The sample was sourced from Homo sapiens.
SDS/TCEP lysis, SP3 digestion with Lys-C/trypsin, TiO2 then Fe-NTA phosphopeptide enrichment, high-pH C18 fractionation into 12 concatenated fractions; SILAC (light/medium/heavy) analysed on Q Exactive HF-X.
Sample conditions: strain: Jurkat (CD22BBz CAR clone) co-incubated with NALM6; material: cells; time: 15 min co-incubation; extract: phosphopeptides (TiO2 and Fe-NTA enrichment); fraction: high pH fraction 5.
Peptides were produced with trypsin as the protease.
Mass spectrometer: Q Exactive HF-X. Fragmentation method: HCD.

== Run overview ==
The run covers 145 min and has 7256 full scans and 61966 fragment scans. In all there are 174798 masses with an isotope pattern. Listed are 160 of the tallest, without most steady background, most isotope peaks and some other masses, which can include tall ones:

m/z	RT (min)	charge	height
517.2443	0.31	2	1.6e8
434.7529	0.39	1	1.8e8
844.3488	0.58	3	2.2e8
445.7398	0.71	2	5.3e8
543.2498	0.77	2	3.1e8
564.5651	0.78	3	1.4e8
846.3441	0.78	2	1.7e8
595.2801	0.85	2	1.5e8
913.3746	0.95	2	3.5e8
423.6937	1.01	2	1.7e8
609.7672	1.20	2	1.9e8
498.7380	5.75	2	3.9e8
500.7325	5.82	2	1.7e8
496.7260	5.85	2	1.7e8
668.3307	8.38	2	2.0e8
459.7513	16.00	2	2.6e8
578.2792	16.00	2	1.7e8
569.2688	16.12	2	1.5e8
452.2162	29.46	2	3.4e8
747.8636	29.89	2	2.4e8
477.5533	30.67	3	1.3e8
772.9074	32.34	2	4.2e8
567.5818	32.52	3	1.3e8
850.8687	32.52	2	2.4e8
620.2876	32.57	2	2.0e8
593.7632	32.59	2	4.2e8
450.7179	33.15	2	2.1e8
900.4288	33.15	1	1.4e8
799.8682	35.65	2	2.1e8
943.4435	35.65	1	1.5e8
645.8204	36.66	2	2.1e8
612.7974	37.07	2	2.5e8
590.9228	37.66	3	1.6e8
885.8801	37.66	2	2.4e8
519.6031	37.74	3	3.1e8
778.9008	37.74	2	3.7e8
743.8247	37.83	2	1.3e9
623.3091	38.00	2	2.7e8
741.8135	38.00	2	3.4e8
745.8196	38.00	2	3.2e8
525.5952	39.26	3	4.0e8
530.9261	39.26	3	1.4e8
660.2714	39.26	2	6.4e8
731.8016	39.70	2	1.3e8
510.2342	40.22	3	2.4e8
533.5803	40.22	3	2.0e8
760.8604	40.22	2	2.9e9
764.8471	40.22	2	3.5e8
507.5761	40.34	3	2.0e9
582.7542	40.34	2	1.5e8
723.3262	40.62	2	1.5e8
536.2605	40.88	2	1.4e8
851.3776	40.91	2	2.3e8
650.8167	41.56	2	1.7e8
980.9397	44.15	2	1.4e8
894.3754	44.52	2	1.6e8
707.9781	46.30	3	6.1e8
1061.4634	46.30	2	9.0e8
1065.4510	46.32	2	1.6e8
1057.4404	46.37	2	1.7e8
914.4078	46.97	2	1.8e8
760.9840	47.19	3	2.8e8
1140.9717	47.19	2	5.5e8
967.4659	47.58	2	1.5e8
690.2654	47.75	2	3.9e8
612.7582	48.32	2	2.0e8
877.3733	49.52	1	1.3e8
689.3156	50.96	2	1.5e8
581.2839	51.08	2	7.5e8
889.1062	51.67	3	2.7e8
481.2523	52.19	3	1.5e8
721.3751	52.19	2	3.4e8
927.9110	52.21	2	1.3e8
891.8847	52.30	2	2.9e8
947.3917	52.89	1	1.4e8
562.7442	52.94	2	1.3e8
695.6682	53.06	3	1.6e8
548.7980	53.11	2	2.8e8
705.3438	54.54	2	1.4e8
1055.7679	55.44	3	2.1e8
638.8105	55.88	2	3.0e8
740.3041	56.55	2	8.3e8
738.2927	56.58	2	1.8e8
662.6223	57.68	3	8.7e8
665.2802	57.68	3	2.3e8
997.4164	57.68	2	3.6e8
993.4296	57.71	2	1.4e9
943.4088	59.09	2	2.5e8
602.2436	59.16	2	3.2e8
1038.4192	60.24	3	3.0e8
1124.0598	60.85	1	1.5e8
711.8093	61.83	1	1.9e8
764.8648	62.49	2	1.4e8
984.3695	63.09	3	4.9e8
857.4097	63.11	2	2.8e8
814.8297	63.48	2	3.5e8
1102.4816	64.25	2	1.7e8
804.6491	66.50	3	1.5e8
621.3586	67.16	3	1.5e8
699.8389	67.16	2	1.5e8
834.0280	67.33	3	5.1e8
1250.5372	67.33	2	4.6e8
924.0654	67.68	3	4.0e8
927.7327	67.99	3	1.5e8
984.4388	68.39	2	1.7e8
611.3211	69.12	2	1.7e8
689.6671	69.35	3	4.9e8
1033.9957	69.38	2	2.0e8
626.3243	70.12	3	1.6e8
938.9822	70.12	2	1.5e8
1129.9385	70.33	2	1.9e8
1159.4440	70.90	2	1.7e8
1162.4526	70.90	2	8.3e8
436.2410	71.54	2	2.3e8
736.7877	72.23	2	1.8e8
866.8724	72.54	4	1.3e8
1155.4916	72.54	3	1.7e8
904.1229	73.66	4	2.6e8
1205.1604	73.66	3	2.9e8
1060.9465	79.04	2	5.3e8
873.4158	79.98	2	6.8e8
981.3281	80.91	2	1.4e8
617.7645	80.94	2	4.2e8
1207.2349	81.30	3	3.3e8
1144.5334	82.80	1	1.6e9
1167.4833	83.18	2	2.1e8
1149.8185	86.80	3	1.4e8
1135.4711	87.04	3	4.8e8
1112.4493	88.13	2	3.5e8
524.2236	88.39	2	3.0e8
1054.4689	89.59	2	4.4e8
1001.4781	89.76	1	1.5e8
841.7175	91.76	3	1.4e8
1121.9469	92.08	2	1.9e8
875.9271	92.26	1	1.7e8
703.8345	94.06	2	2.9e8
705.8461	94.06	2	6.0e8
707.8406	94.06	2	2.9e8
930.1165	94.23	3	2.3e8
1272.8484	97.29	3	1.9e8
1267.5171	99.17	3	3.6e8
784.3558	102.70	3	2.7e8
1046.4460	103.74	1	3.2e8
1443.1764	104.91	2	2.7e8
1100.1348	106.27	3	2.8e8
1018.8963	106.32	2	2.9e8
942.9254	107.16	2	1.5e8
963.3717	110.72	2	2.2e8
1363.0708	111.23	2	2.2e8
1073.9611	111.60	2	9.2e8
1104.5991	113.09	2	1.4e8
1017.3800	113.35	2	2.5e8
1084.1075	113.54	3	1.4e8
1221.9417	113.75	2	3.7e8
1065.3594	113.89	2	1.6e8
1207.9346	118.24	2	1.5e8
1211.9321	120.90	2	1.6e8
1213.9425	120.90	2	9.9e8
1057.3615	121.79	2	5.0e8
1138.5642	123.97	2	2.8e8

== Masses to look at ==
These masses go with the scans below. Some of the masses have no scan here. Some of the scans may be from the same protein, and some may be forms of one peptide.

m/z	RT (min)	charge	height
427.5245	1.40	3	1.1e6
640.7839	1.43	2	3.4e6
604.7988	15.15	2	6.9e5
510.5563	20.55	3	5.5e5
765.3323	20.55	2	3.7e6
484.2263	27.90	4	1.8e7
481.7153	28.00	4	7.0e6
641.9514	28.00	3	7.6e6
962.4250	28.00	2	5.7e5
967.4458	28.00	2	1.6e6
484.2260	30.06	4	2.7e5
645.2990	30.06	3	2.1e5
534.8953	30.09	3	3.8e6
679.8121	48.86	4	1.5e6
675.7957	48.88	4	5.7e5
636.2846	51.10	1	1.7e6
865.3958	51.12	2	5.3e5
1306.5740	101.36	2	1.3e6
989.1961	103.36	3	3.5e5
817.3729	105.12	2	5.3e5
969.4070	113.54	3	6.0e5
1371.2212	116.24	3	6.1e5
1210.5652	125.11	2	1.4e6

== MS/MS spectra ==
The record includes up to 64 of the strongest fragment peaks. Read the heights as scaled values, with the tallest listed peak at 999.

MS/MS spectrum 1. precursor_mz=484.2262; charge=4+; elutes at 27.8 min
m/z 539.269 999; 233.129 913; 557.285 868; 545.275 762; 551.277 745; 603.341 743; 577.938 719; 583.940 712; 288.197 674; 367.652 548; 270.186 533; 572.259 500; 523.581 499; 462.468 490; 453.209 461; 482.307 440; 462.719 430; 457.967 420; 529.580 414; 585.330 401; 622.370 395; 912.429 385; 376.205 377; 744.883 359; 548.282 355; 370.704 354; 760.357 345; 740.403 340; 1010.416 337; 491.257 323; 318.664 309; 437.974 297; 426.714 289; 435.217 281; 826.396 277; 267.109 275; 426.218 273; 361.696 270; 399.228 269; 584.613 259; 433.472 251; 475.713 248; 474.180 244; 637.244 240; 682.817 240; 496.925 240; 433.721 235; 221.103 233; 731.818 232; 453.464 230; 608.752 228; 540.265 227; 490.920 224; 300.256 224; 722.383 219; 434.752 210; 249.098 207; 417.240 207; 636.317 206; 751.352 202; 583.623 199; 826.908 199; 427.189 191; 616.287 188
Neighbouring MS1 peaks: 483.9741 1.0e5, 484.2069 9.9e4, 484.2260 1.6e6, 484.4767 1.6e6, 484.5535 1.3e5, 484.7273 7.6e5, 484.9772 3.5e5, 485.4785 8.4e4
Peptide call: S(ph)PYGSR(+6)SPFEHSVEHK(+4) (less likely, 35%); alternatively SPYGSR(+6)S(ph)PFEHSVEHK(+4) (less likely, 25%); alternatively SPYGS(ph)R(+6)SPFEHSVEHK(+4) (less likely, 25%)
The site of the modification is ambiguous.
From: Chromodomain-helicase-DNA-binding protein 1 (CHD1, O14646)
Fragment matches for the leading candidate: 270.186 -> y2-H2O+ | 288.197 -> y2+ | 318.664 -> b6-H3PO4++ | 361.696 -> y6-H2O++ | 367.652 -> b6++ | 370.704 -> y6++ | 399.228 -> y3-H2O+ | 417.240 -> y3+ | 426.218 -> y7-H2O++ | 426.714 -> y7-NH3++ | 453.209 -> internal EHSV | 548.282 -> y9-H2O++ | 557.285 -> y9++ | 585.330 -> y5-H2O+ | 603.341 -> y5+ | 636.317 -> b6-H3PO4+ | 722.383 -> y6-H2O+ | 740.403 -> y6+ | 744.883 -> y13-H2O++ | 826.908 -> y14-NH3++

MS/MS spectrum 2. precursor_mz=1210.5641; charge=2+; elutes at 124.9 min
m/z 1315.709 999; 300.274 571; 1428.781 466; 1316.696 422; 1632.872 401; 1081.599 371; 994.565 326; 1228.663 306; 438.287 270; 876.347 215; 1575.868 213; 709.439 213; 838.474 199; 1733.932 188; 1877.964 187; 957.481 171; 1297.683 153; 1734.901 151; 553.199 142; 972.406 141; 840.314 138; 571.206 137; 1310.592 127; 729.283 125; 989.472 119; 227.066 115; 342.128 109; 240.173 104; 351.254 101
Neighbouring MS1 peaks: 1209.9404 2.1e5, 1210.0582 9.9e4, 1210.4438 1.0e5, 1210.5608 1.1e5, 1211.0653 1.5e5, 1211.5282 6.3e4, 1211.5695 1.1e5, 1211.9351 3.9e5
Peptide call: SSS(ph)NSGSTGFISFSGVESALSSLK(+4) (less likely, 30%); alternatively SS(ph)SNSGSTGFISFSGVESALSSLK(+4) (less likely, 30%); alternatively S(ph)SSNSGSTGFISFSGVESALSSLK(+4) (less likely, 25%); alternatively SSSNS(ph)GSTGFISFSGVESALSSLK(+4) (less likely, 15%)
The site of the modification is ambiguous.
From: E3 SUMO-protein ligase NSE2 (NSMCE2, Q96MF7)
Fragment matches for the leading candidate: 351.254 -> y3+ | 438.287 -> y4+ | 709.439 -> y7+ | 838.474 -> y8+ | 994.565 -> y10+ | 1081.599 -> y11+ | 1228.663 -> y12+ | 1297.683 -> y13-H2O+ | 1315.709 -> y13+ | 1428.781 -> y14+ | 1575.868 -> y15+ | 1632.872 -> y16+ | 1733.932 -> y17+ | 1877.964 -> y19+

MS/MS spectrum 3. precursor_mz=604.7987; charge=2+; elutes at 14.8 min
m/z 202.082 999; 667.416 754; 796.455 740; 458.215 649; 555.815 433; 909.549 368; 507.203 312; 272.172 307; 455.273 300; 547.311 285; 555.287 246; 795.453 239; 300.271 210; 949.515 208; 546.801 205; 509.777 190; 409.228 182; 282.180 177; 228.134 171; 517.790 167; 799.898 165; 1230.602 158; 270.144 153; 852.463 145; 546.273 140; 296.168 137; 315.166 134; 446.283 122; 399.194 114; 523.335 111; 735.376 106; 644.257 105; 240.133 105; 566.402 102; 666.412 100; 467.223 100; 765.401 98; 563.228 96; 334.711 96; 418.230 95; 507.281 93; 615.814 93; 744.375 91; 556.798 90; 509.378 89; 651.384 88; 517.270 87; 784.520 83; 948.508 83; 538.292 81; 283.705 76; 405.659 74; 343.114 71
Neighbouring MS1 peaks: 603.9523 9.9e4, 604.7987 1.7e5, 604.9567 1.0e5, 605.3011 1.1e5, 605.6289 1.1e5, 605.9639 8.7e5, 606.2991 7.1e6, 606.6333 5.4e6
Peptide call: SNLEGS(ph)LK(+4)DR(+6) (about even, 55%)
From: Chromodomain-helicase-DNA-binding protein 1 (CHD1, O14646), if the peptide is right
Fragment matches: 202.082 -> b2+ | 296.168 -> y2+ | 315.166 -> b3+ | 455.273 -> y8-H3PO4++ | 555.815 -> parent-H3PO4++ | 667.416 -> y6-H3PO4+ | 765.401 -> y6+ | 796.455 -> y7-H3PO4+ | 909.549 -> y8-H3PO4+

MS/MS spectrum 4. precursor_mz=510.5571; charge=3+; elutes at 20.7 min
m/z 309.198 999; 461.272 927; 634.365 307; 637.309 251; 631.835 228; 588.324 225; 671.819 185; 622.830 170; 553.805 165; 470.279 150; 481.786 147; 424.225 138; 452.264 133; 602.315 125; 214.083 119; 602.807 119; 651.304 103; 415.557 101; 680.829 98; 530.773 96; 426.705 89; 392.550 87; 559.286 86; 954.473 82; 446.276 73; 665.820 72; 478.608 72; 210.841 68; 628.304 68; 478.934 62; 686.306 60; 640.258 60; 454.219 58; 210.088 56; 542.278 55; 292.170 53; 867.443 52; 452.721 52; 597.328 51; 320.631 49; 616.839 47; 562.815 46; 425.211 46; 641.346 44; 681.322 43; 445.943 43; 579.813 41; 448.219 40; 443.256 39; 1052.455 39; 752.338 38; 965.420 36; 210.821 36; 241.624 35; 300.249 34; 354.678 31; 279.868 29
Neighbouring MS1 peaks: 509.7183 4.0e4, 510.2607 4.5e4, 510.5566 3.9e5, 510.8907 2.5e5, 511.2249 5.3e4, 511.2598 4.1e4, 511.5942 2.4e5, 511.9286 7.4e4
Peptide call: ASS(ph)SGPR(+6)S(ph)PLDQR(+6) (highly likely, 90%); alternatively AS(ph)SSGPR(+6)S(ph)PLDQR(+6) (less likely, 10%)
The site of the modification is ambiguous.
From: Chromodomain-helicase-DNA-binding protein 1 (CHD1, O14646)
Fragment matches for the leading candidate: 292.170 -> y2-NH3+ | 309.198 -> y2+ | 424.225 -> y3+ | 481.786 -> y8-H3PO4++ | 530.773 -> y8++ | 553.805 -> y10-H3PO4++ | 559.286 -> y9++ | 602.807 -> y10++ | 634.365 -> y5+ | 637.309 -> y11-H3PO4++ | 680.829 -> y12-H3PO4++ | 686.306 -> y11++

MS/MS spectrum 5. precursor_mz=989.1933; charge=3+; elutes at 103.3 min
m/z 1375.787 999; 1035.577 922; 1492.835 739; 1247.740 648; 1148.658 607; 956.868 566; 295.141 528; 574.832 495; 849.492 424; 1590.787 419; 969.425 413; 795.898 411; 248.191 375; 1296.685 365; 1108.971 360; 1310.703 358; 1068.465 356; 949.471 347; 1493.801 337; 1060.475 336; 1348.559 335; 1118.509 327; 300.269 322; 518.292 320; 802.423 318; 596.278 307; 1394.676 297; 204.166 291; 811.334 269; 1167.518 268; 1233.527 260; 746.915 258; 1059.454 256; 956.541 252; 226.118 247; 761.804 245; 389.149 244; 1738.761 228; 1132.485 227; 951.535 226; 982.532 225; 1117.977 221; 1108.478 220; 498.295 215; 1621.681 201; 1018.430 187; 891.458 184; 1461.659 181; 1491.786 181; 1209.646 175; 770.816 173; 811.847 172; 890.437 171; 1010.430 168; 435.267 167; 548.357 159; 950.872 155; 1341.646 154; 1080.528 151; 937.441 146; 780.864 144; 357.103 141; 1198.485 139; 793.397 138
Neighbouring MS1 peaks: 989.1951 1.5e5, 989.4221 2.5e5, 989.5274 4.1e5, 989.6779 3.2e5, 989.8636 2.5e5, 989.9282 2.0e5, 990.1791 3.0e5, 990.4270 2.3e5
Peptide call: LIR(+6)PEYAWIVQPVSGAVYDR(+6)PGAS(ph)PK(+4) (highly likely, 90%)
From: Nuclear pore complex protein Nup160 (NUP160, Q12769)
Fragment matches: 226.118 -> internal QP | 248.191 -> y2+ | 518.292 -> b8++ | 574.832 -> b9++ | 746.915 -> y15-H3PO4++ | 795.898 -> y15++ | 802.423 -> y7+ | 849.492 -> b7+ | 956.541 -> parent-H3PO4+++ | 956.868 -> parent-H3PO4+++ isotope | 982.532 -> y9-H3PO4+ | 1035.577 -> b8+ | 1080.528 -> y9+ | 1148.658 -> b9+ | 1209.646 -> y12-H3PO4+ | 1247.740 -> b10+ | 1296.685 -> y13-H3PO4+ | 1310.703 -> b24-H3PO4++ | 1375.787 -> b11+ | 1394.676 -> y13+ | 1492.835 -> y15-H3PO4+ | 1590.787 -> y15+

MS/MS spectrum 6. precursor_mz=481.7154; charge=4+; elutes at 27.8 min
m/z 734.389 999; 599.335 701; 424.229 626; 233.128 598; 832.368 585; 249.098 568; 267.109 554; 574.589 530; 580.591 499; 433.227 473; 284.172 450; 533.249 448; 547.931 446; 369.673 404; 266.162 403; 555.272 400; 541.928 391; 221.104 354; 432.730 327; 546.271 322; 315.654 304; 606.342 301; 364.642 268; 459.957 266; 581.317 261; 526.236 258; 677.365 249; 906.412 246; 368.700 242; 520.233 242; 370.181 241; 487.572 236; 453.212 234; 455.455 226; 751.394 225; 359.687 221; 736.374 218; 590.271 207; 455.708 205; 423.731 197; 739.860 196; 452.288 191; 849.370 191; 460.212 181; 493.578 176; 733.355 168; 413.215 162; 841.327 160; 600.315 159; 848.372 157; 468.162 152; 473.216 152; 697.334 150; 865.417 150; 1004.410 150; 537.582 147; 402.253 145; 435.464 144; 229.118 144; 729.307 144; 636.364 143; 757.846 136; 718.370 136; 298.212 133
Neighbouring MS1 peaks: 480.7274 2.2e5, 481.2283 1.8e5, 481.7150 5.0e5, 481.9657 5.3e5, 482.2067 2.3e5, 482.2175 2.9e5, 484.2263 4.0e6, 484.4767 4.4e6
Peptide call: S(ph)PYGSRSPFEHSVEHK (about even, 40%); alternatively SPYGSRS(ph)PFEHSVEHK (less likely, 30%); alternatively SPYGS(ph)RSPFEHSVEHK (less likely, 15%)
The site of the modification is ambiguous.
From: Chromodomain-helicase-DNA-binding protein 1 (CHD1, O14646)
Fragment matches for the leading candidate: 266.162 -> y2-H2O+ | 284.172 -> y2+ | 315.654 -> b6-H3PO4++ | 359.687 -> y6-H2O++ | 364.642 -> b6++ | 413.215 -> y3+ | 546.271 -> y9-H2O++ | 555.272 -> y9++ | 590.271 -> y10-NH3++ | 718.370 -> y6-H2O+ | 736.374 -> y6+ | 739.860 -> y13-H2O++ | 865.417 -> y7+

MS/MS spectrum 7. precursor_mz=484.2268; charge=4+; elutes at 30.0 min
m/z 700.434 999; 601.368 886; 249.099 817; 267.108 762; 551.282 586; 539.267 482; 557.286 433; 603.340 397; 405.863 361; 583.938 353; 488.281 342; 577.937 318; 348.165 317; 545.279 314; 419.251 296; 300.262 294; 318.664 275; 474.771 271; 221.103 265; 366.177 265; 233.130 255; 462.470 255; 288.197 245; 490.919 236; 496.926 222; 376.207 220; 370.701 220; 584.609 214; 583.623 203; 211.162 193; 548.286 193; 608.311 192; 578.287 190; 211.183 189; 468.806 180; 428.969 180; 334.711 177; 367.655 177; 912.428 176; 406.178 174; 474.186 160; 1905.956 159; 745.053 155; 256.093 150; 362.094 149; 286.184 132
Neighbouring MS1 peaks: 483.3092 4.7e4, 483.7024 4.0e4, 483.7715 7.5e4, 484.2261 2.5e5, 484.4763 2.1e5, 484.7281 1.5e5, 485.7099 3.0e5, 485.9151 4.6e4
Peptide call: S(ph)PYGSR(+6)SPFEHSVEHK(+4) (about even, 50%); alternatively SPY(ph)GSR(+6)SPFEHSVEHK(+4) (less likely, 10%)
The site of the modification is ambiguous.
From: Chromodomain-helicase-DNA-binding protein 1 (CHD1, O14646), if the peptide is right
Fragment matches for the leading candidate: 288.197 -> y2+ | 318.664 -> b6-H3PO4++ | 367.655 -> b6++ | 370.701 -> y6++ | 548.286 -> y9-H2O++ | 557.286 -> y9++ | 603.340 -> y5+

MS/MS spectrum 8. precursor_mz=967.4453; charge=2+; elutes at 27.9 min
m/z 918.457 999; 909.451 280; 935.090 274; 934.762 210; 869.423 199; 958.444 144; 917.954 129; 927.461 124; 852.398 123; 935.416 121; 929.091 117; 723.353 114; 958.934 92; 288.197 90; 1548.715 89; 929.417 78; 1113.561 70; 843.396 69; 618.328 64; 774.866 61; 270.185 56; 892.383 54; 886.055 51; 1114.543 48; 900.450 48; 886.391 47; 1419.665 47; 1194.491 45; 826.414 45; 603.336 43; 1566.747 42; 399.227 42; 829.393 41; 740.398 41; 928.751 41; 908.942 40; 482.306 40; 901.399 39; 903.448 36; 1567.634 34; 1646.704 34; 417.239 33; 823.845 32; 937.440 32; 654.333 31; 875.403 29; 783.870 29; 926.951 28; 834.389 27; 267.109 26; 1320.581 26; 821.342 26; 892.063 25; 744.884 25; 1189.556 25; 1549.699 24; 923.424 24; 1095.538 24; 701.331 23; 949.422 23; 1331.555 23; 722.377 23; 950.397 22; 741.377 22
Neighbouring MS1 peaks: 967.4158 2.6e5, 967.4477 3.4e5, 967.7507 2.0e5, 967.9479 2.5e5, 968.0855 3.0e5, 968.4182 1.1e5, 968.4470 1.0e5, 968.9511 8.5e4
Peptide call: SPYGSR(+6)S(ph)PFEHSVEHK(+4) (almost certain, 98%)
From: Chromodomain-helicase-DNA-binding protein 1 (CHD1, O14646)
Fragment matches: 267.109 -> internal EH | 270.185 -> y2-H2O+ | 288.197 -> y2+ | 399.227 -> y3-H2O+ | 417.239 -> y3+ | 603.336 -> y5+ | 654.333 -> b6+ | 722.377 -> y6-H2O+ | 723.353 -> b7-H3PO4+ | 740.398 -> y6+ | 744.884 -> y13-H3PO4++ | 774.866 -> b14-H3PO4++ | 821.342 -> b7+ | 823.845 -> b14++ | 826.414 -> y14-H3PO4++ | 843.396 -> b15-H3PO4++ | 875.403 -> y14++ | 892.383 -> b15++ | 918.457 -> parent-H3PO4++ | 958.444 -> parent-H2O++ | 958.934 -> parent-NH3++ | 1095.538 -> y9-H2O+ | 1113.561 -> y9+ | 1194.491 -> b10+ | 1320.581 -> b12-H3PO4+ | 1331.555 -> b11+ | 1419.665 -> b13-H3PO4+ | 1548.715 -> b14-H3PO4+ | 1646.704 -> b14+

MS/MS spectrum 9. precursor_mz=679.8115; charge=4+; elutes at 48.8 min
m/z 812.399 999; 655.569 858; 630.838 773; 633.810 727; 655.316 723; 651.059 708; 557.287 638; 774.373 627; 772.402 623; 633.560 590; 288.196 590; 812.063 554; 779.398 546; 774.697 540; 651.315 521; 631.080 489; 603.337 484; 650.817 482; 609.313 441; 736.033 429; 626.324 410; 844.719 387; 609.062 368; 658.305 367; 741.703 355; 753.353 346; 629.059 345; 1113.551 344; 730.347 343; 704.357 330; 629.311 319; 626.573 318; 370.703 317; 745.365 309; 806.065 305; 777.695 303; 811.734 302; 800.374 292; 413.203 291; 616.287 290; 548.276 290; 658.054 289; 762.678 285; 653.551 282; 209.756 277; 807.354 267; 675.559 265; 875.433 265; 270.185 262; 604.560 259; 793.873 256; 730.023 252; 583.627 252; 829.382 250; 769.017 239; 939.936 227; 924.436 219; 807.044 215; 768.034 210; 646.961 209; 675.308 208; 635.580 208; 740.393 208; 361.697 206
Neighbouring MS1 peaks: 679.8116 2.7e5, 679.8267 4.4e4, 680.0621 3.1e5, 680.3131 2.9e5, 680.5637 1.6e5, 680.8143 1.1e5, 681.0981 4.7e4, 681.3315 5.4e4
Peptide call: S(ph)PLDQR(+6)SPYGSR(+6)S(ph)PFEHSVEHK(+4) (less likely, 35%); alternatively SPLDQR(+6)S(ph)PYGSR(+6)S(ph)PFEHSVEHK(+4) (less likely, 30%); alternatively S(ph)PLDQR(+6)SPYGS(ph)R(+6)SPFEHSVEHK(+4) (less likely, 10%); alternatively SPLDQR(+6)S(ph)PYGS(ph)R(+6)SPFEHSVEHK(+4) (less likely, 10%)
The site of the modification is ambiguous.
From: Chromodomain-helicase-DNA-binding protein 1 (CHD1, O14646)
Fragment matches for the leading candidate: 270.185 -> y2-H2O+ | 288.196 -> y2+ | 361.697 -> y6-H2O++ | 370.703 -> y6++ | 548.276 -> y9-H2O++ | 557.287 -> y9++ | 603.337 -> y5+ | 616.287 -> y15+++ | 655.316 -> parent-H3PO4++++ | 655.569 -> parent-H3PO4++++ isotope | 675.308 -> parent-H2O++++ | 675.559 -> parent-NH3++++ | 740.393 -> y6+ | 753.353 -> b13-H3PO4++ | 772.402 -> b7-H3PO4+ | 793.873 -> y13++ | 939.936 -> b16-H3PO4++ | 1113.551 -> y9+

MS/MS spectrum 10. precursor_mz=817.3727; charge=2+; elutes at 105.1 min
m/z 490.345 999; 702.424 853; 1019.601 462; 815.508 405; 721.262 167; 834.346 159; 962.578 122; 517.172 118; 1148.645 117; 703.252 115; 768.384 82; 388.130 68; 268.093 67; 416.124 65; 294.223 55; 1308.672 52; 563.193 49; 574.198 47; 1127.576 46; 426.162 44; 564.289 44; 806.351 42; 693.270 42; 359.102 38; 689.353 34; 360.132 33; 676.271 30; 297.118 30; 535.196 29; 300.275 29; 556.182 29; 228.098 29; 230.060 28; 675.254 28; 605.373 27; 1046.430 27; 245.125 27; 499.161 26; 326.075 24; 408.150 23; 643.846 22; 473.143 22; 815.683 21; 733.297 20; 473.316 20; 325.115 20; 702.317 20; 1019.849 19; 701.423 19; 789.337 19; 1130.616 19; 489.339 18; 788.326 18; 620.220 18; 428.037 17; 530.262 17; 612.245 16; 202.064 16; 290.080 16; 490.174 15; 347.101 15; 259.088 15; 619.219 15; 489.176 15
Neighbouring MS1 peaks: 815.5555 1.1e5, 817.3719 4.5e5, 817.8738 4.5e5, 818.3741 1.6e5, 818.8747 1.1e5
Peptide call: TGS(ph)C(cam)EGFLPDPVLR(+6) (more likely than not, 75%); alternatively T(ph)GSC(cam)EGFLPDPVLR(+6) (less likely, 25%)
The site of the modification is ambiguous.
From: WD repeat-containing protein 90 (WDR90, Q96KV7)
Fragment matches for the leading candidate: 228.098 -> b3-H3PO4+ | 290.080 -> internal C(cam)E | 294.223 -> y2+ | 326.075 -> b3+ | 347.101 -> internal C(cam)EG | 388.130 -> b4-H3PO4+ | 473.316 -> y4-NH3+ | 490.345 -> y4+ | 517.172 -> b5-H3PO4+ | 574.198 -> b6-H3PO4+ | 605.373 -> y5+ | 689.353 -> y12-H3PO4++ | 702.424 -> y6+ | 721.262 -> b7-H3PO4+ | 768.384 -> parent-H3PO4++ | 815.508 -> y7+ | 834.346 -> b8-H3PO4+ | 962.578 -> y8+ | 1019.601 -> y9+ | 1046.430 -> b10-H3PO4+ | 1148.645 -> y10+ | 1308.672 -> y11+

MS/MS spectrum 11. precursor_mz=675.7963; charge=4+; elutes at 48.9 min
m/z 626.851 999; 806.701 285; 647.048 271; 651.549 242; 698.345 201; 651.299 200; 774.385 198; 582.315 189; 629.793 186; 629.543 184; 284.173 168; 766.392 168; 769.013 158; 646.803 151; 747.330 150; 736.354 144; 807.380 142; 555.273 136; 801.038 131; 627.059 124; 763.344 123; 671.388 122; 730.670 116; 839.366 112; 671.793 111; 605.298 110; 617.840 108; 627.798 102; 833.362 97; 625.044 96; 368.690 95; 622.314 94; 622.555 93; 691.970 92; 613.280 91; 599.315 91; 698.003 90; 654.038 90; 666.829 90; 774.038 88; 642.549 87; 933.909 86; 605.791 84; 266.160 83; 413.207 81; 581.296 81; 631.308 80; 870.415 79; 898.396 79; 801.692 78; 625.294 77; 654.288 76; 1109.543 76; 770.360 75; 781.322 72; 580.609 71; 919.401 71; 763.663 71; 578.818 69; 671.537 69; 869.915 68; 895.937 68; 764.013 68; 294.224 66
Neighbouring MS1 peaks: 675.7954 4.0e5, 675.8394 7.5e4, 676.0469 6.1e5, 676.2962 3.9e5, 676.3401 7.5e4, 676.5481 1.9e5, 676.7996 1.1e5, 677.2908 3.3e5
Peptide call: SPLDQRS(ph)PYGSRS(ph)PFEHSVEHK (about even, 45%); alternatively S(ph)PLDQRSPYGSRS(ph)PFEHSVEHK (less likely, 20%); alternatively SPLDQRS(ph)PYGS(ph)RSPFEHSVEHK (less likely, 10%)
The site of the modification is ambiguous.
From: Chromodomain-helicase-DNA-binding protein 1 (CHD1, O14646), if the peptide is right
Fragment matches for the leading candidate: 266.160 -> y2-H2O+ | 284.173 -> y2+ | 368.690 -> y6++ | 413.207 -> b4+ | 555.273 -> y9++ | 581.296 -> y5-H2O+ | 599.315 -> y5+ | 651.299 -> parent-H3PO4++++ | 651.549 -> parent-H3PO4++++ isotope | 654.038 -> y21++++ | 654.288 -> y21++++ isotope | 671.537 -> parent-NH3++++ | 671.793 -> parent-NH3++++ isotope | 747.330 -> b13-H3PO4++ | 766.392 -> b7-H3PO4+ | 839.366 -> y20+++ | 869.915 -> y15-H3PO4++ | 870.415 -> y15-H3PO4++ isotope | 933.909 -> b16-H3PO4++ | 1109.543 -> y9+

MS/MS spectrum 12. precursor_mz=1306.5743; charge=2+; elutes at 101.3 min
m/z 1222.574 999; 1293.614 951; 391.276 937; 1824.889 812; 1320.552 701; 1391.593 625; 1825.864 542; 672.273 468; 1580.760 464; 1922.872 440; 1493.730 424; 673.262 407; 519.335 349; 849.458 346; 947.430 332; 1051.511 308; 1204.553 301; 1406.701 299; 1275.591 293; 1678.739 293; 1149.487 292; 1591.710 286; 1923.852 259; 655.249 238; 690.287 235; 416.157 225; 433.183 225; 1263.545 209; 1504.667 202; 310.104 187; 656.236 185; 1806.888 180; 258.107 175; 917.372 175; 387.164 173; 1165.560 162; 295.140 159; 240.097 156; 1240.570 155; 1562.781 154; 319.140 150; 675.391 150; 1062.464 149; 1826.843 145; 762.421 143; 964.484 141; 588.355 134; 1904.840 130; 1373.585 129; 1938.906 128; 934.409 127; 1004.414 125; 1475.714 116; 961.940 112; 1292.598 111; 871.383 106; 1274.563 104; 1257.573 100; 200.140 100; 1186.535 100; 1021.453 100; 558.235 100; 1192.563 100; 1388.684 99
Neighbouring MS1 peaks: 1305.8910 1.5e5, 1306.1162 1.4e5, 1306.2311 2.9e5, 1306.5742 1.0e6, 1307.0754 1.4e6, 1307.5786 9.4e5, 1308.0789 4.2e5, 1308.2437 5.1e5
Peptide call: EQFGNNPFSSLAGNSDSSSS(ph)QPLR(+6) (highly likely, 90%); alternatively EQFGNNPFSSLAGNSDSSS(ph)SQPLR(+6) (less likely, 10%)
The site of the modification is ambiguous.
From: Ubiquilin-4 (UBQLN4, Q9NRR5)
Fragment matches for the leading candidate: 240.097 -> b2-H2O+ | 258.107 -> b2+ | 319.140 -> internal FGN | 387.164 -> b3-H2O+ | 391.276 -> y3+ | 433.183 -> internal FGNN | 519.335 -> y4+ | 558.235 -> b5-H2O+ | 588.355 -> y5-H3PO4+ | 672.273 -> b6-H2O+ | 673.262 -> b6-NH3+ | 675.391 -> y6-H3PO4+ | 690.287 -> b6+ | 762.421 -> y7-H3PO4+ | 849.458 -> y8-H3PO4+ | 917.372 -> b8-NH3+ | 934.409 -> b8+ | 947.430 -> y8+ | 961.940 -> y18++ | 964.484 -> y9-H3PO4+ | 1004.414 -> b9-NH3+ | 1021.453 -> b9+ | 1051.511 -> y10-H3PO4+ | 1062.464 -> y9+ | 1149.487 -> y10+ | 1165.560 -> y11-H3PO4+ | 1222.574 -> y12-H3PO4+ | 1257.573 -> parent-H3PO4++ | 1263.545 -> y11+ | 1274.563 -> b12-H2O+ | 1292.598 -> b12+ | 1293.614 -> y13-H3PO4+ | 1320.552 -> y12+ | 1373.585 -> y13-H2O+ | 1391.593 -> y13+ | 1406.701 -> y14-H3PO4+ | 1493.730 -> y15-H3PO4+ | 1504.667 -> y14+ | 1580.760 -> y16-H3PO4+ | 1591.710 -> y15+ | 1678.739 -> y16+ | 1824.889 -> y18-H3PO4+ | 1904.840 -> y18-H2O+ | 1922.872 -> y18+ | 1938.906 -> y19-H3PO4+

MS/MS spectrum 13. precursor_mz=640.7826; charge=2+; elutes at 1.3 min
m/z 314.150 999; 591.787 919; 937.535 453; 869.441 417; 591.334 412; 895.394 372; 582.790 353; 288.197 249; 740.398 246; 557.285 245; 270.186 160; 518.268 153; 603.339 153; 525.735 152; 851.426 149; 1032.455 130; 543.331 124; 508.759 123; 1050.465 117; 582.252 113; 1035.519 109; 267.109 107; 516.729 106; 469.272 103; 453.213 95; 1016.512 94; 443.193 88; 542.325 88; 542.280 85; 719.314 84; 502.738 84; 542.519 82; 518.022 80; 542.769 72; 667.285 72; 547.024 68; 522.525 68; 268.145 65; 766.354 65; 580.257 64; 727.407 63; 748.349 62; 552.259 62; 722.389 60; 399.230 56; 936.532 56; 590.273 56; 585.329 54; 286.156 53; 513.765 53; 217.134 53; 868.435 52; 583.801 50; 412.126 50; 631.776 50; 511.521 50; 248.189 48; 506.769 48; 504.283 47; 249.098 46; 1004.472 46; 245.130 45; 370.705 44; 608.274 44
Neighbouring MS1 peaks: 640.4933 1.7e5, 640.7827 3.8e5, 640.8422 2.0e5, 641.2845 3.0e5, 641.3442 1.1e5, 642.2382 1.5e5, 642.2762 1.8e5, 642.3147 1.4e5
Compared with scan 8, the neutral mass is about 653.33 Da lighter. The peaks in common include scan 8's y2+, y5+ and y6+.
Peptide call: S(ph)PFEHSVEHK(+4) (almost certain, 99%)
From: Chromodomain-helicase-DNA-binding protein 1 (CHD1, O14646)
Fragment matches: 217.134 -> internal PF-CO | 245.130 -> internal PF | 249.098 -> internal EH-H2O | 267.109 -> internal EH | 270.186 -> y2-H2O+ | 288.197 -> y2+ | 314.150 -> b3-H3PO4+ | 370.705 -> y6++ | 399.230 -> y3-H2O+ | 412.126 -> b3+ | 443.193 -> b4-H3PO4+ | 453.213 -> internal EHSV | 508.759 -> y8++ | 516.729 -> b9-H3PO4++ | 557.285 -> y9++ | 580.257 -> b5-H3PO4+ | 585.329 -> y5-H2O+ | 603.339 -> y5+ | 631.776 -> parent-H2O++ | 667.285 -> b6-H3PO4+ | 722.389 -> y6-H2O+ | 740.398 -> y6+ | 766.354 -> b7-H3PO4+ | 851.426 -> y7-H2O+ | 869.441 -> y7+ | 895.394 -> b8-H3PO4+ | 1016.512 -> y8+ | 1032.455 -> b9-H3PO4+

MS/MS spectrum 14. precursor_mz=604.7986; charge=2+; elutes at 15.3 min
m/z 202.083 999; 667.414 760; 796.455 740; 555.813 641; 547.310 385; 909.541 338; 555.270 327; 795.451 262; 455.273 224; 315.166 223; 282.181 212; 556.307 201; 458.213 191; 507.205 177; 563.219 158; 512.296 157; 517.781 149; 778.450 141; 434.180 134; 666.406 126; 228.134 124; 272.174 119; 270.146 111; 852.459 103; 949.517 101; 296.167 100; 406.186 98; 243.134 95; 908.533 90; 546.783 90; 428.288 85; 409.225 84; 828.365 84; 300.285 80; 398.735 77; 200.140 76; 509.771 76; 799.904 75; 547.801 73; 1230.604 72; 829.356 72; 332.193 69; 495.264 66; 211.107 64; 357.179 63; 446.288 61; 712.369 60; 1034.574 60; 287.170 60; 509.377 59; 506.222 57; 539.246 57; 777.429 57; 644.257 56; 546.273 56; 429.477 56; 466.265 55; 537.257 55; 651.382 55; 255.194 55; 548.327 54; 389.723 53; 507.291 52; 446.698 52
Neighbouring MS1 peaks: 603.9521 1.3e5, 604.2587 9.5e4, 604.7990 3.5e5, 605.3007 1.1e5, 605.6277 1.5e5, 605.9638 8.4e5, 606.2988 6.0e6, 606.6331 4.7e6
Peptide call: SNLEGS(ph)LK(+4)DR(+6) (almost certain, 99%)
From: Chromodomain-helicase-DNA-binding protein 1 (CHD1, O14646)
Fragment matches: 200.140 -> internal NL-CO | 202.083 -> b2+ | 228.134 -> internal NL | 243.134 -> internal LE | 287.170 -> a3+ | 296.167 -> y2+ | 315.166 -> b3+ | 357.179 -> internal NLE | 398.735 -> y7-H3PO4++ | 428.288 -> y3+ | 455.273 -> y8-H3PO4++ | 495.264 -> y8-H2O++ | 506.222 -> b9-NH3++ | 512.296 -> y9-H3PO4++ | 555.813 -> parent-H3PO4++ | 667.414 -> y6-H3PO4+ | 796.455 -> y7-H3PO4+ | 909.541 -> y8-H3PO4+

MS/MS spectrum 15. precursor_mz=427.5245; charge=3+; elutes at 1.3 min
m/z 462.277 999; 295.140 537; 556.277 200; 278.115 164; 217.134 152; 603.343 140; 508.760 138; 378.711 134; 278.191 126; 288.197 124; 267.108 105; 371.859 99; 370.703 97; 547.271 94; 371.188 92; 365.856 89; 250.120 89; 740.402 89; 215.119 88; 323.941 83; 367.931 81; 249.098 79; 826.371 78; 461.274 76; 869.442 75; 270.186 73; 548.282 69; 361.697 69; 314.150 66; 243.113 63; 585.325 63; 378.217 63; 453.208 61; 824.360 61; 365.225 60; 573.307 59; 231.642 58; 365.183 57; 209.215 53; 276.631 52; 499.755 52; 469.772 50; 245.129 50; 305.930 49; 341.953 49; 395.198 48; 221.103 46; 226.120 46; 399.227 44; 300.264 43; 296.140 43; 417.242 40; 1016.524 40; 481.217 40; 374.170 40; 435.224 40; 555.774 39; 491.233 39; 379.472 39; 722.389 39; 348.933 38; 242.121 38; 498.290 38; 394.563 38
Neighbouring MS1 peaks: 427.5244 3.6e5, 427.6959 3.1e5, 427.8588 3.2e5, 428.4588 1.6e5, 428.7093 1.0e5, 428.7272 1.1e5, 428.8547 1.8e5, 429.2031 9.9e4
Same neutral mass as scan 13, at another charge and at about the same time. Shared peaks include scan 13's y2+, y5+, y6+, y6++, y7+, y8+ and y8++.
Peptide call: S(ph)PFEHSVEHK(+4) (almost certain, 99%)
From: Chromodomain-helicase-DNA-binding protein 1 (CHD1, O14646)
Fragment matches: 270.186 -> y2-H2O+ | 288.197 -> y2+ | 314.150 -> b3-H3PO4+ | 361.697 -> y6-H2O++ | 370.703 -> y6++ | 371.859 -> y9+++ | 374.170 -> internal PFE | 399.227 -> y3-H2O+ | 417.242 -> y3+ | 435.224 -> y7++ | 453.208 -> internal EHSV | 498.290 -> y4-H2O+ | 499.755 -> y8-H2O++ | 508.760 -> y8++ | 548.282 -> y9-H2O++ | 585.325 -> y5-H2O+ | 603.343 -> y5+ | 722.389 -> y6-H2O+ | 740.402 -> y6+ | 869.442 -> y7+ | 1016.524 -> y8+

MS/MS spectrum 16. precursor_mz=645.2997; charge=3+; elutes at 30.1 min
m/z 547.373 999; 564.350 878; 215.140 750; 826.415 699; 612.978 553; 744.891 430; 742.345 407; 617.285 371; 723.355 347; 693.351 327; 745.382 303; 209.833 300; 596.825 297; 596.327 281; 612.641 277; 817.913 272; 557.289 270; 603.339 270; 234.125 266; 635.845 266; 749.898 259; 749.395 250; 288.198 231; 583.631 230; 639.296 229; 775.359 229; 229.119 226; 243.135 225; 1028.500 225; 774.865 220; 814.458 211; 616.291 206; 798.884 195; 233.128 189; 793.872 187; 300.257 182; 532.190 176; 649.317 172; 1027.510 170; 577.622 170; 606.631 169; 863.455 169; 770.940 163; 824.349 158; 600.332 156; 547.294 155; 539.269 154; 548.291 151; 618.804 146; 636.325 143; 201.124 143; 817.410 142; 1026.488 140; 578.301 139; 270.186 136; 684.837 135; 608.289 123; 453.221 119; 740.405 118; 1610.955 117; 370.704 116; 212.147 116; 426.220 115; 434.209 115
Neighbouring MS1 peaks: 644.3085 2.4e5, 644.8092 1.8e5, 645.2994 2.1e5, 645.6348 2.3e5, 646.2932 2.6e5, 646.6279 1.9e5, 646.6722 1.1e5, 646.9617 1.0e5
Same neutral mass as scan 8, in a different charge state, but 2 min later. Recurring here: scan 8's y2+, y5+ and y6+.
Peptide call: SPYGSR(+6)S(ph)PFEHSVEHK(+4) (more likely than not, 65%); alternatively SPYGS(ph)R(+6)SPFEHSVEHK(+4) (less likely, 25%)
The site of the modification is ambiguous.
From: Chromodomain-helicase-DNA-binding protein 1 (CHD1, O14646)
Fragment matches for the leading candidate: 270.186 -> y2-H2O+ | 288.198 -> y2+ | 370.704 -> y6++ | 426.220 -> y7-H2O++ | 557.289 -> y9++ | 603.339 -> y5+ | 612.641 -> parent-H3PO4+++ | 612.978 -> parent-H3PO4+++ isotope | 616.291 -> y15+++ | 617.285 -> b11-H3PO4++ | 636.325 -> b6-H2O+ | 639.296 -> parent-H2O+++ | 723.355 -> b7-H3PO4+ | 740.405 -> y6+ | 744.891 -> y13-H3PO4++ | 774.865 -> b14-H3PO4++ | 793.872 -> y13++ | 826.415 -> y14-H3PO4++

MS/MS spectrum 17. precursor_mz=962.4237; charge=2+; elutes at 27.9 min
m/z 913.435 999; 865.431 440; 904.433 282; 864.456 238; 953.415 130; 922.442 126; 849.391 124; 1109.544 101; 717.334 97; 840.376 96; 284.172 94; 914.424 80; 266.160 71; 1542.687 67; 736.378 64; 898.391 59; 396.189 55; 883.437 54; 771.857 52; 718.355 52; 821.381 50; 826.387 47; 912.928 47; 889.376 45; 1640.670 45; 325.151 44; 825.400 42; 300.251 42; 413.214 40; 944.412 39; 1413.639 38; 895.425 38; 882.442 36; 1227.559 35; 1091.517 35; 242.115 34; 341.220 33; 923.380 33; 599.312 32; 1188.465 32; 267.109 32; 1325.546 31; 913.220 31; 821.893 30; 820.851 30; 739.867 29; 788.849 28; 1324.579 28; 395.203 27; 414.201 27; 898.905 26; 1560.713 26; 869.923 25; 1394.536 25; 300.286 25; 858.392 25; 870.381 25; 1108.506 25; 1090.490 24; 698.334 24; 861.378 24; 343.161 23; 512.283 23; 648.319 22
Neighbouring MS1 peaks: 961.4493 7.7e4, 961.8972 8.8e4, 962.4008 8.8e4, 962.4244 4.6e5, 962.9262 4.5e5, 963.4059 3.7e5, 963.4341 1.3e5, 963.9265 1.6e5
Peptide call: SPYGSRS(ph)PFEHSVEHK (highly likely, 95%)
From: Chromodomain-helicase-DNA-binding protein 1 (CHD1, O14646)
Fragment matches: 266.160 -> y2-H2O+ | 267.109 -> internal EH | 284.172 -> y2+ | 395.203 -> y3-H2O+ | 396.189 -> y3-NH3+ | 413.214 -> y3+ | 512.283 -> y4+ | 599.312 -> y5+ | 648.319 -> b6+ | 717.334 -> b7-H3PO4+ | 718.355 -> y6-H2O+ | 736.378 -> y6+ | 739.867 -> y13-H3PO4++ | 771.857 -> b14-H3PO4++ | 788.849 -> y13++ | 820.851 -> b14++ | 821.381 -> y14-H3PO4++ | 840.376 -> b15-H3PO4++ | 861.378 -> y14-H2O++ | 865.431 -> y7+ | 869.923 -> y15-H3PO4++ | 870.381 -> y14++ | 889.376 -> b15++ | 913.435 -> parent-H3PO4++ | 953.415 -> parent-H2O++ | 1090.490 -> b10-H3PO4+ | 1091.517 -> y9-H2O+ | 1109.544 -> y9+ | 1188.465 -> b10+ | 1227.559 -> b11-H3PO4+ | 1325.546 -> b11+ | 1394.536 -> b12-H2O+ | 1413.639 -> b13-H3PO4+ | 1542.687 -> b14-H3PO4+ | 1640.670 -> b14+

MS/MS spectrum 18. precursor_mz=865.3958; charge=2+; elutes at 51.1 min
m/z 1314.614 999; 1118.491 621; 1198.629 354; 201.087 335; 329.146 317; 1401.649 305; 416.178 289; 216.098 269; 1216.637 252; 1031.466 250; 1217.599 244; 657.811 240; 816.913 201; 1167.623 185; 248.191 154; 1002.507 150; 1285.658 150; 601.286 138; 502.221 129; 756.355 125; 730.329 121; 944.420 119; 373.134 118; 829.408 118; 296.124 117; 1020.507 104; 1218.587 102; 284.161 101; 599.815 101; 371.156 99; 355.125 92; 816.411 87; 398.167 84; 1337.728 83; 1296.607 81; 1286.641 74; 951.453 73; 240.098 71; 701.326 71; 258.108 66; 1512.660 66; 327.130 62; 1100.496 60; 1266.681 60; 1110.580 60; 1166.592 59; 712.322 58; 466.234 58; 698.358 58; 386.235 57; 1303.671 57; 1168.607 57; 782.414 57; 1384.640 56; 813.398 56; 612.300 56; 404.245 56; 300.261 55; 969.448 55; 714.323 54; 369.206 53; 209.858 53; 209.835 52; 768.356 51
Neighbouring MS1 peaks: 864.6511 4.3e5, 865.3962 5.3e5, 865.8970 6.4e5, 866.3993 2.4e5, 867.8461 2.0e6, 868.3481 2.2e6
Peptide call: AEQSPVSSDVEVSS(ph)PK(+4) (highly likely, 85%); alternatively AEQSPVSSDVEVS(ph)SPK(+4) (less likely, 10%)
The site of the modification is ambiguous.
From: Zinc finger protein 423 (ZNF423, Q2M1K9)
Fragment matches for the leading candidate: 201.087 -> b2+ | 216.098 -> internal QS | 240.098 -> internal EQ-H2O | 248.191 -> y2+ | 258.108 -> internal EQ | 284.161 -> internal SPV | 329.146 -> b3+ | 398.167 -> b4-H2O+ | 404.245 -> y4-H3PO4+ | 416.178 -> b4+ | 502.221 -> y4+ | 601.286 -> y5+ | 612.300 -> b6+ | 657.811 -> y12++ | 701.326 -> y13++ | 712.322 -> y6-H2O+ | 730.329 -> y6+ | 756.355 -> y14-H2O++ | 768.356 -> b8-H2O+ | 816.411 -> parent-H3PO4++ | 829.408 -> y7+ | 944.420 -> y8+ | 1020.507 -> y10-H3PO4+ | 1031.466 -> y9+ | 1118.491 -> y10+ | 1216.637 -> y12-H3PO4+ | 1296.607 -> y12-H2O+ | 1303.671 -> y13-H3PO4+ | 1314.614 -> y12+ | 1401.649 -> y13+

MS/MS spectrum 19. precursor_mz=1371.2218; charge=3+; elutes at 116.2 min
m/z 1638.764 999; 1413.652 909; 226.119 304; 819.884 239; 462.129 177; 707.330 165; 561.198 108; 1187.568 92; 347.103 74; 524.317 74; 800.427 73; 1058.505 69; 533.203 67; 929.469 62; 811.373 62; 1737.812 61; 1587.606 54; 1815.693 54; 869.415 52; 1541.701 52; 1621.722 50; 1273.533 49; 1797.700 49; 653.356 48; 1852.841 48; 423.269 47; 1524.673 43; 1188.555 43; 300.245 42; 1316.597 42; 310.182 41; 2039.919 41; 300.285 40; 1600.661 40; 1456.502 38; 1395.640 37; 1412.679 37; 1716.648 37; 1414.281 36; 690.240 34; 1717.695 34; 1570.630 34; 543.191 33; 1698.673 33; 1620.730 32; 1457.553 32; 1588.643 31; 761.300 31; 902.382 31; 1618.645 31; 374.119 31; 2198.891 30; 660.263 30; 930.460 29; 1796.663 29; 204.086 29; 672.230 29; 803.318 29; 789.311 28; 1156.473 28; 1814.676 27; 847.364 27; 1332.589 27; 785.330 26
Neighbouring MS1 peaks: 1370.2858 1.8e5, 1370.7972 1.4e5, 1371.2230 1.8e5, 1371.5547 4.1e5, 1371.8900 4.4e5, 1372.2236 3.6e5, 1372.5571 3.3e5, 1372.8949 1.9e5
Peptide call: EDEEMK(+4)T(ph)DS(ph)DDLLEVC(cam)GEDVPQPEEEEFETIER(+6) (almost certain, 99%)
From: Chromodomain-helicase-DNA-binding protein 1 (CHD1, O14646)
Fragment matches: 226.119 -> internal PQ | 310.182 -> y2+ | 347.103 -> internal C(cam)GE | 374.119 -> b3+ | 423.269 -> y3+ | 462.129 -> internal C(cam)GED | 524.317 -> y4+ | 653.356 -> y5+ | 707.330 -> y11++ | 761.300 -> internal PEEEEF | 800.427 -> y6+ | 811.373 -> y13-NH3++ | 819.884 -> y13++ | 869.415 -> y14++ | 929.469 -> y7+ | 1058.505 -> y8+ | 1187.568 -> y9+ | 1316.597 -> y10+ | 1395.640 -> y11-H2O+ | 1413.652 -> y11+ | 1524.673 -> y12-NH3+ | 1541.701 -> y12+ | 1587.606 -> b13-H3PO4+ | 1620.730 -> y13-H2O+ | 1621.722 -> y13-NH3+ | 1638.764 -> y13+ | 1716.648 -> b14-H3PO4+ | 1737.812 -> y14+ | 1852.841 -> y15+

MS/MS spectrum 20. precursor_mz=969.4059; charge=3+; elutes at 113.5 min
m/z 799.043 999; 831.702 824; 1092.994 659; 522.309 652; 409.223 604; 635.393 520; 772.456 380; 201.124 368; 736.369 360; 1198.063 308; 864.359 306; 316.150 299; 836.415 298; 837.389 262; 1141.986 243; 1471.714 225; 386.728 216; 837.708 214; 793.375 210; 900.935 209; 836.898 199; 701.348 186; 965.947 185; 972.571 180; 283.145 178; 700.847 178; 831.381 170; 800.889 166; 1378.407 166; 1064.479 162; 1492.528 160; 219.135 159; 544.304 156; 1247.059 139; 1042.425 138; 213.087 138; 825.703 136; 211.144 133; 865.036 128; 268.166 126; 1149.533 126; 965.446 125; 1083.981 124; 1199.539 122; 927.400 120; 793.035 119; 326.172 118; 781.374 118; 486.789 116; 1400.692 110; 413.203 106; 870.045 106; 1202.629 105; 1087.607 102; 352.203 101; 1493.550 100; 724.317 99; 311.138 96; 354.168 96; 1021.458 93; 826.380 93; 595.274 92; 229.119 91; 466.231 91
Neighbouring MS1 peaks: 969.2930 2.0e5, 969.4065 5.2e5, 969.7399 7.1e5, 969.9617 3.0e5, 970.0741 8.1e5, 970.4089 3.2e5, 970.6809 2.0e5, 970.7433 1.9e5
Peptide call: SLDPLGS(ph)EEEAEAS(ph)EDDSLHLLGGGGR(+6) (almost certain, 99%)
From: Periodic tryptophan protein 2 homolog (PWP2, Q15269)
Fragment matches: 201.124 -> b2+ | 211.144 -> internal PL | 213.087 -> internal DP | 229.119 -> internal LD | 268.166 -> internal PLG | 316.150 -> b3+ | 326.172 -> internal LDP | 352.203 -> y4+ | 386.728 -> y8++ | 409.223 -> y5+ | 413.203 -> b4+ | 486.789 -> y10++ | 522.309 -> y6+ | 544.304 -> y11++ | 635.393 -> y7+ | 700.847 -> y14-H3PO4++ | 701.348 -> y14-H3PO4++ isotope | 736.369 -> y15-H3PO4++ | 772.456 -> y8+ | 781.374 -> b8-H3PO4+ | 800.889 -> y16-H3PO4++ | 836.415 -> y17-H3PO4++ | 864.359 -> y24+++ | 900.935 -> y18-H3PO4++ | 965.446 -> y19-H3PO4++ | 965.947 -> y19-H3PO4++ isotope | 972.571 -> y10+ | 1087.607 -> y11+ | 1141.986 -> y22-H3PO4++ | 1202.629 -> y12+ | 1247.059 -> y24-H3PO4++ | 1400.692 -> y14-H3PO4+ | 1471.714 -> y15-H3PO4+

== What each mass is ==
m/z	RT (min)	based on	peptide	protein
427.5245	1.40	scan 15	S(ph)PFEHSVEHK(+4)	CHD1
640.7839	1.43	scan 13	S(ph)PFEHSVEHK(+4)	CHD1
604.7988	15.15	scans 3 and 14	SNLEGS(ph)LK(+4)DR(+6)	CHD1
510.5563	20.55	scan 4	ASS(ph)SGPR(+6)S(ph)PLDQR(+6) (site uncertain)	CHD1
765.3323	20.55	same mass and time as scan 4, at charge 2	ASS(ph)SGPR(+6)S(ph)PLDQR(+6) (site uncertain)	CHD1
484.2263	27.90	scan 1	S(ph)PYGSR(+6)SPFEHSVEHK(+4) (site uncertain)	CHD1
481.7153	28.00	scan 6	S(ph)PYGSRSPFEHSVEHK (site uncertain)	CHD1
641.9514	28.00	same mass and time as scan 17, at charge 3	SPYGSRS(ph)PFEHSVEHK	CHD1
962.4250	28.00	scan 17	SPYGSRS(ph)PFEHSVEHK	CHD1
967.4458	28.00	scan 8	SPYGSR(+6)S(ph)PFEHSVEHK(+4)	CHD1
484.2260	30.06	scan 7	S(ph)PYGSR(+6)SPFEHSVEHK(+4) (only a guess)	CHD1, if the peptide is right
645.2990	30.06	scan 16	SPYGSR(+6)S(ph)PFEHSVEHK(+4) (site uncertain)	CHD1
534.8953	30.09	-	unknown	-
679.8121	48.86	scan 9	S(ph)PLDQR(+6)SPYGSR(+6)S(ph)PFEHSVEHK(+4) (site uncertain)	CHD1
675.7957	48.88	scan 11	SPLDQRS(ph)PYGSRS(ph)PFEHSVEHK (only a guess)	CHD1, if the peptide is right
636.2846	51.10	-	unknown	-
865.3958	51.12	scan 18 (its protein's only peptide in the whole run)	AEQSPVSSDVEVSS(ph)PK(+4) (site uncertain)	ZNF423 (rests on one peptide)
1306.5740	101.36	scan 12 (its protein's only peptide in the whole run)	EQFGNNPFSSLAGNSDSSSS(ph)QPLR(+6) (site uncertain)	UBQLN4 (rests on one peptide)
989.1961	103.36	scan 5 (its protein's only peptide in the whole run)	LIR(+6)PEYAWIVQPVSGAVYDR(+6)PGAS(ph)PK(+4)	NUP160 (rests on one peptide)
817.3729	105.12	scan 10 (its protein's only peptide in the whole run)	TGS(ph)C(cam)EGFLPDPVLR(+6) (site uncertain)	WDR90 (rests on one peptide)
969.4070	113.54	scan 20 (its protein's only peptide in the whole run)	SLDPLGS(ph)EEEAEAS(ph)EDDSLHLLGGGGR(+6)	PWP2 (rests on one peptide)
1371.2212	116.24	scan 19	EDEEMK(+4)T(ph)DS(ph)DDLLEVC(cam)GEDVPQPEEEEFETIER(+6)	CHD1
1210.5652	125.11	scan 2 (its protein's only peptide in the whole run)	SSS(ph)NSGSTGFISFSGVESALSSLK(+4) (site uncertain)	NSMCE2 (rests on one peptide)

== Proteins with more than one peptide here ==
- Scans 1, 4, 6, 8, 9, 13, 14, 15, 16, 17 and 19: 6 peptides of Chromodomain-helicase-DNA-binding protein 1 (CHD1, O14646). These scans cover residues 244-276, 1617-1626 and 1670-1698 of its 1710 residues. Scans 3, 7 and 11 may belong here too.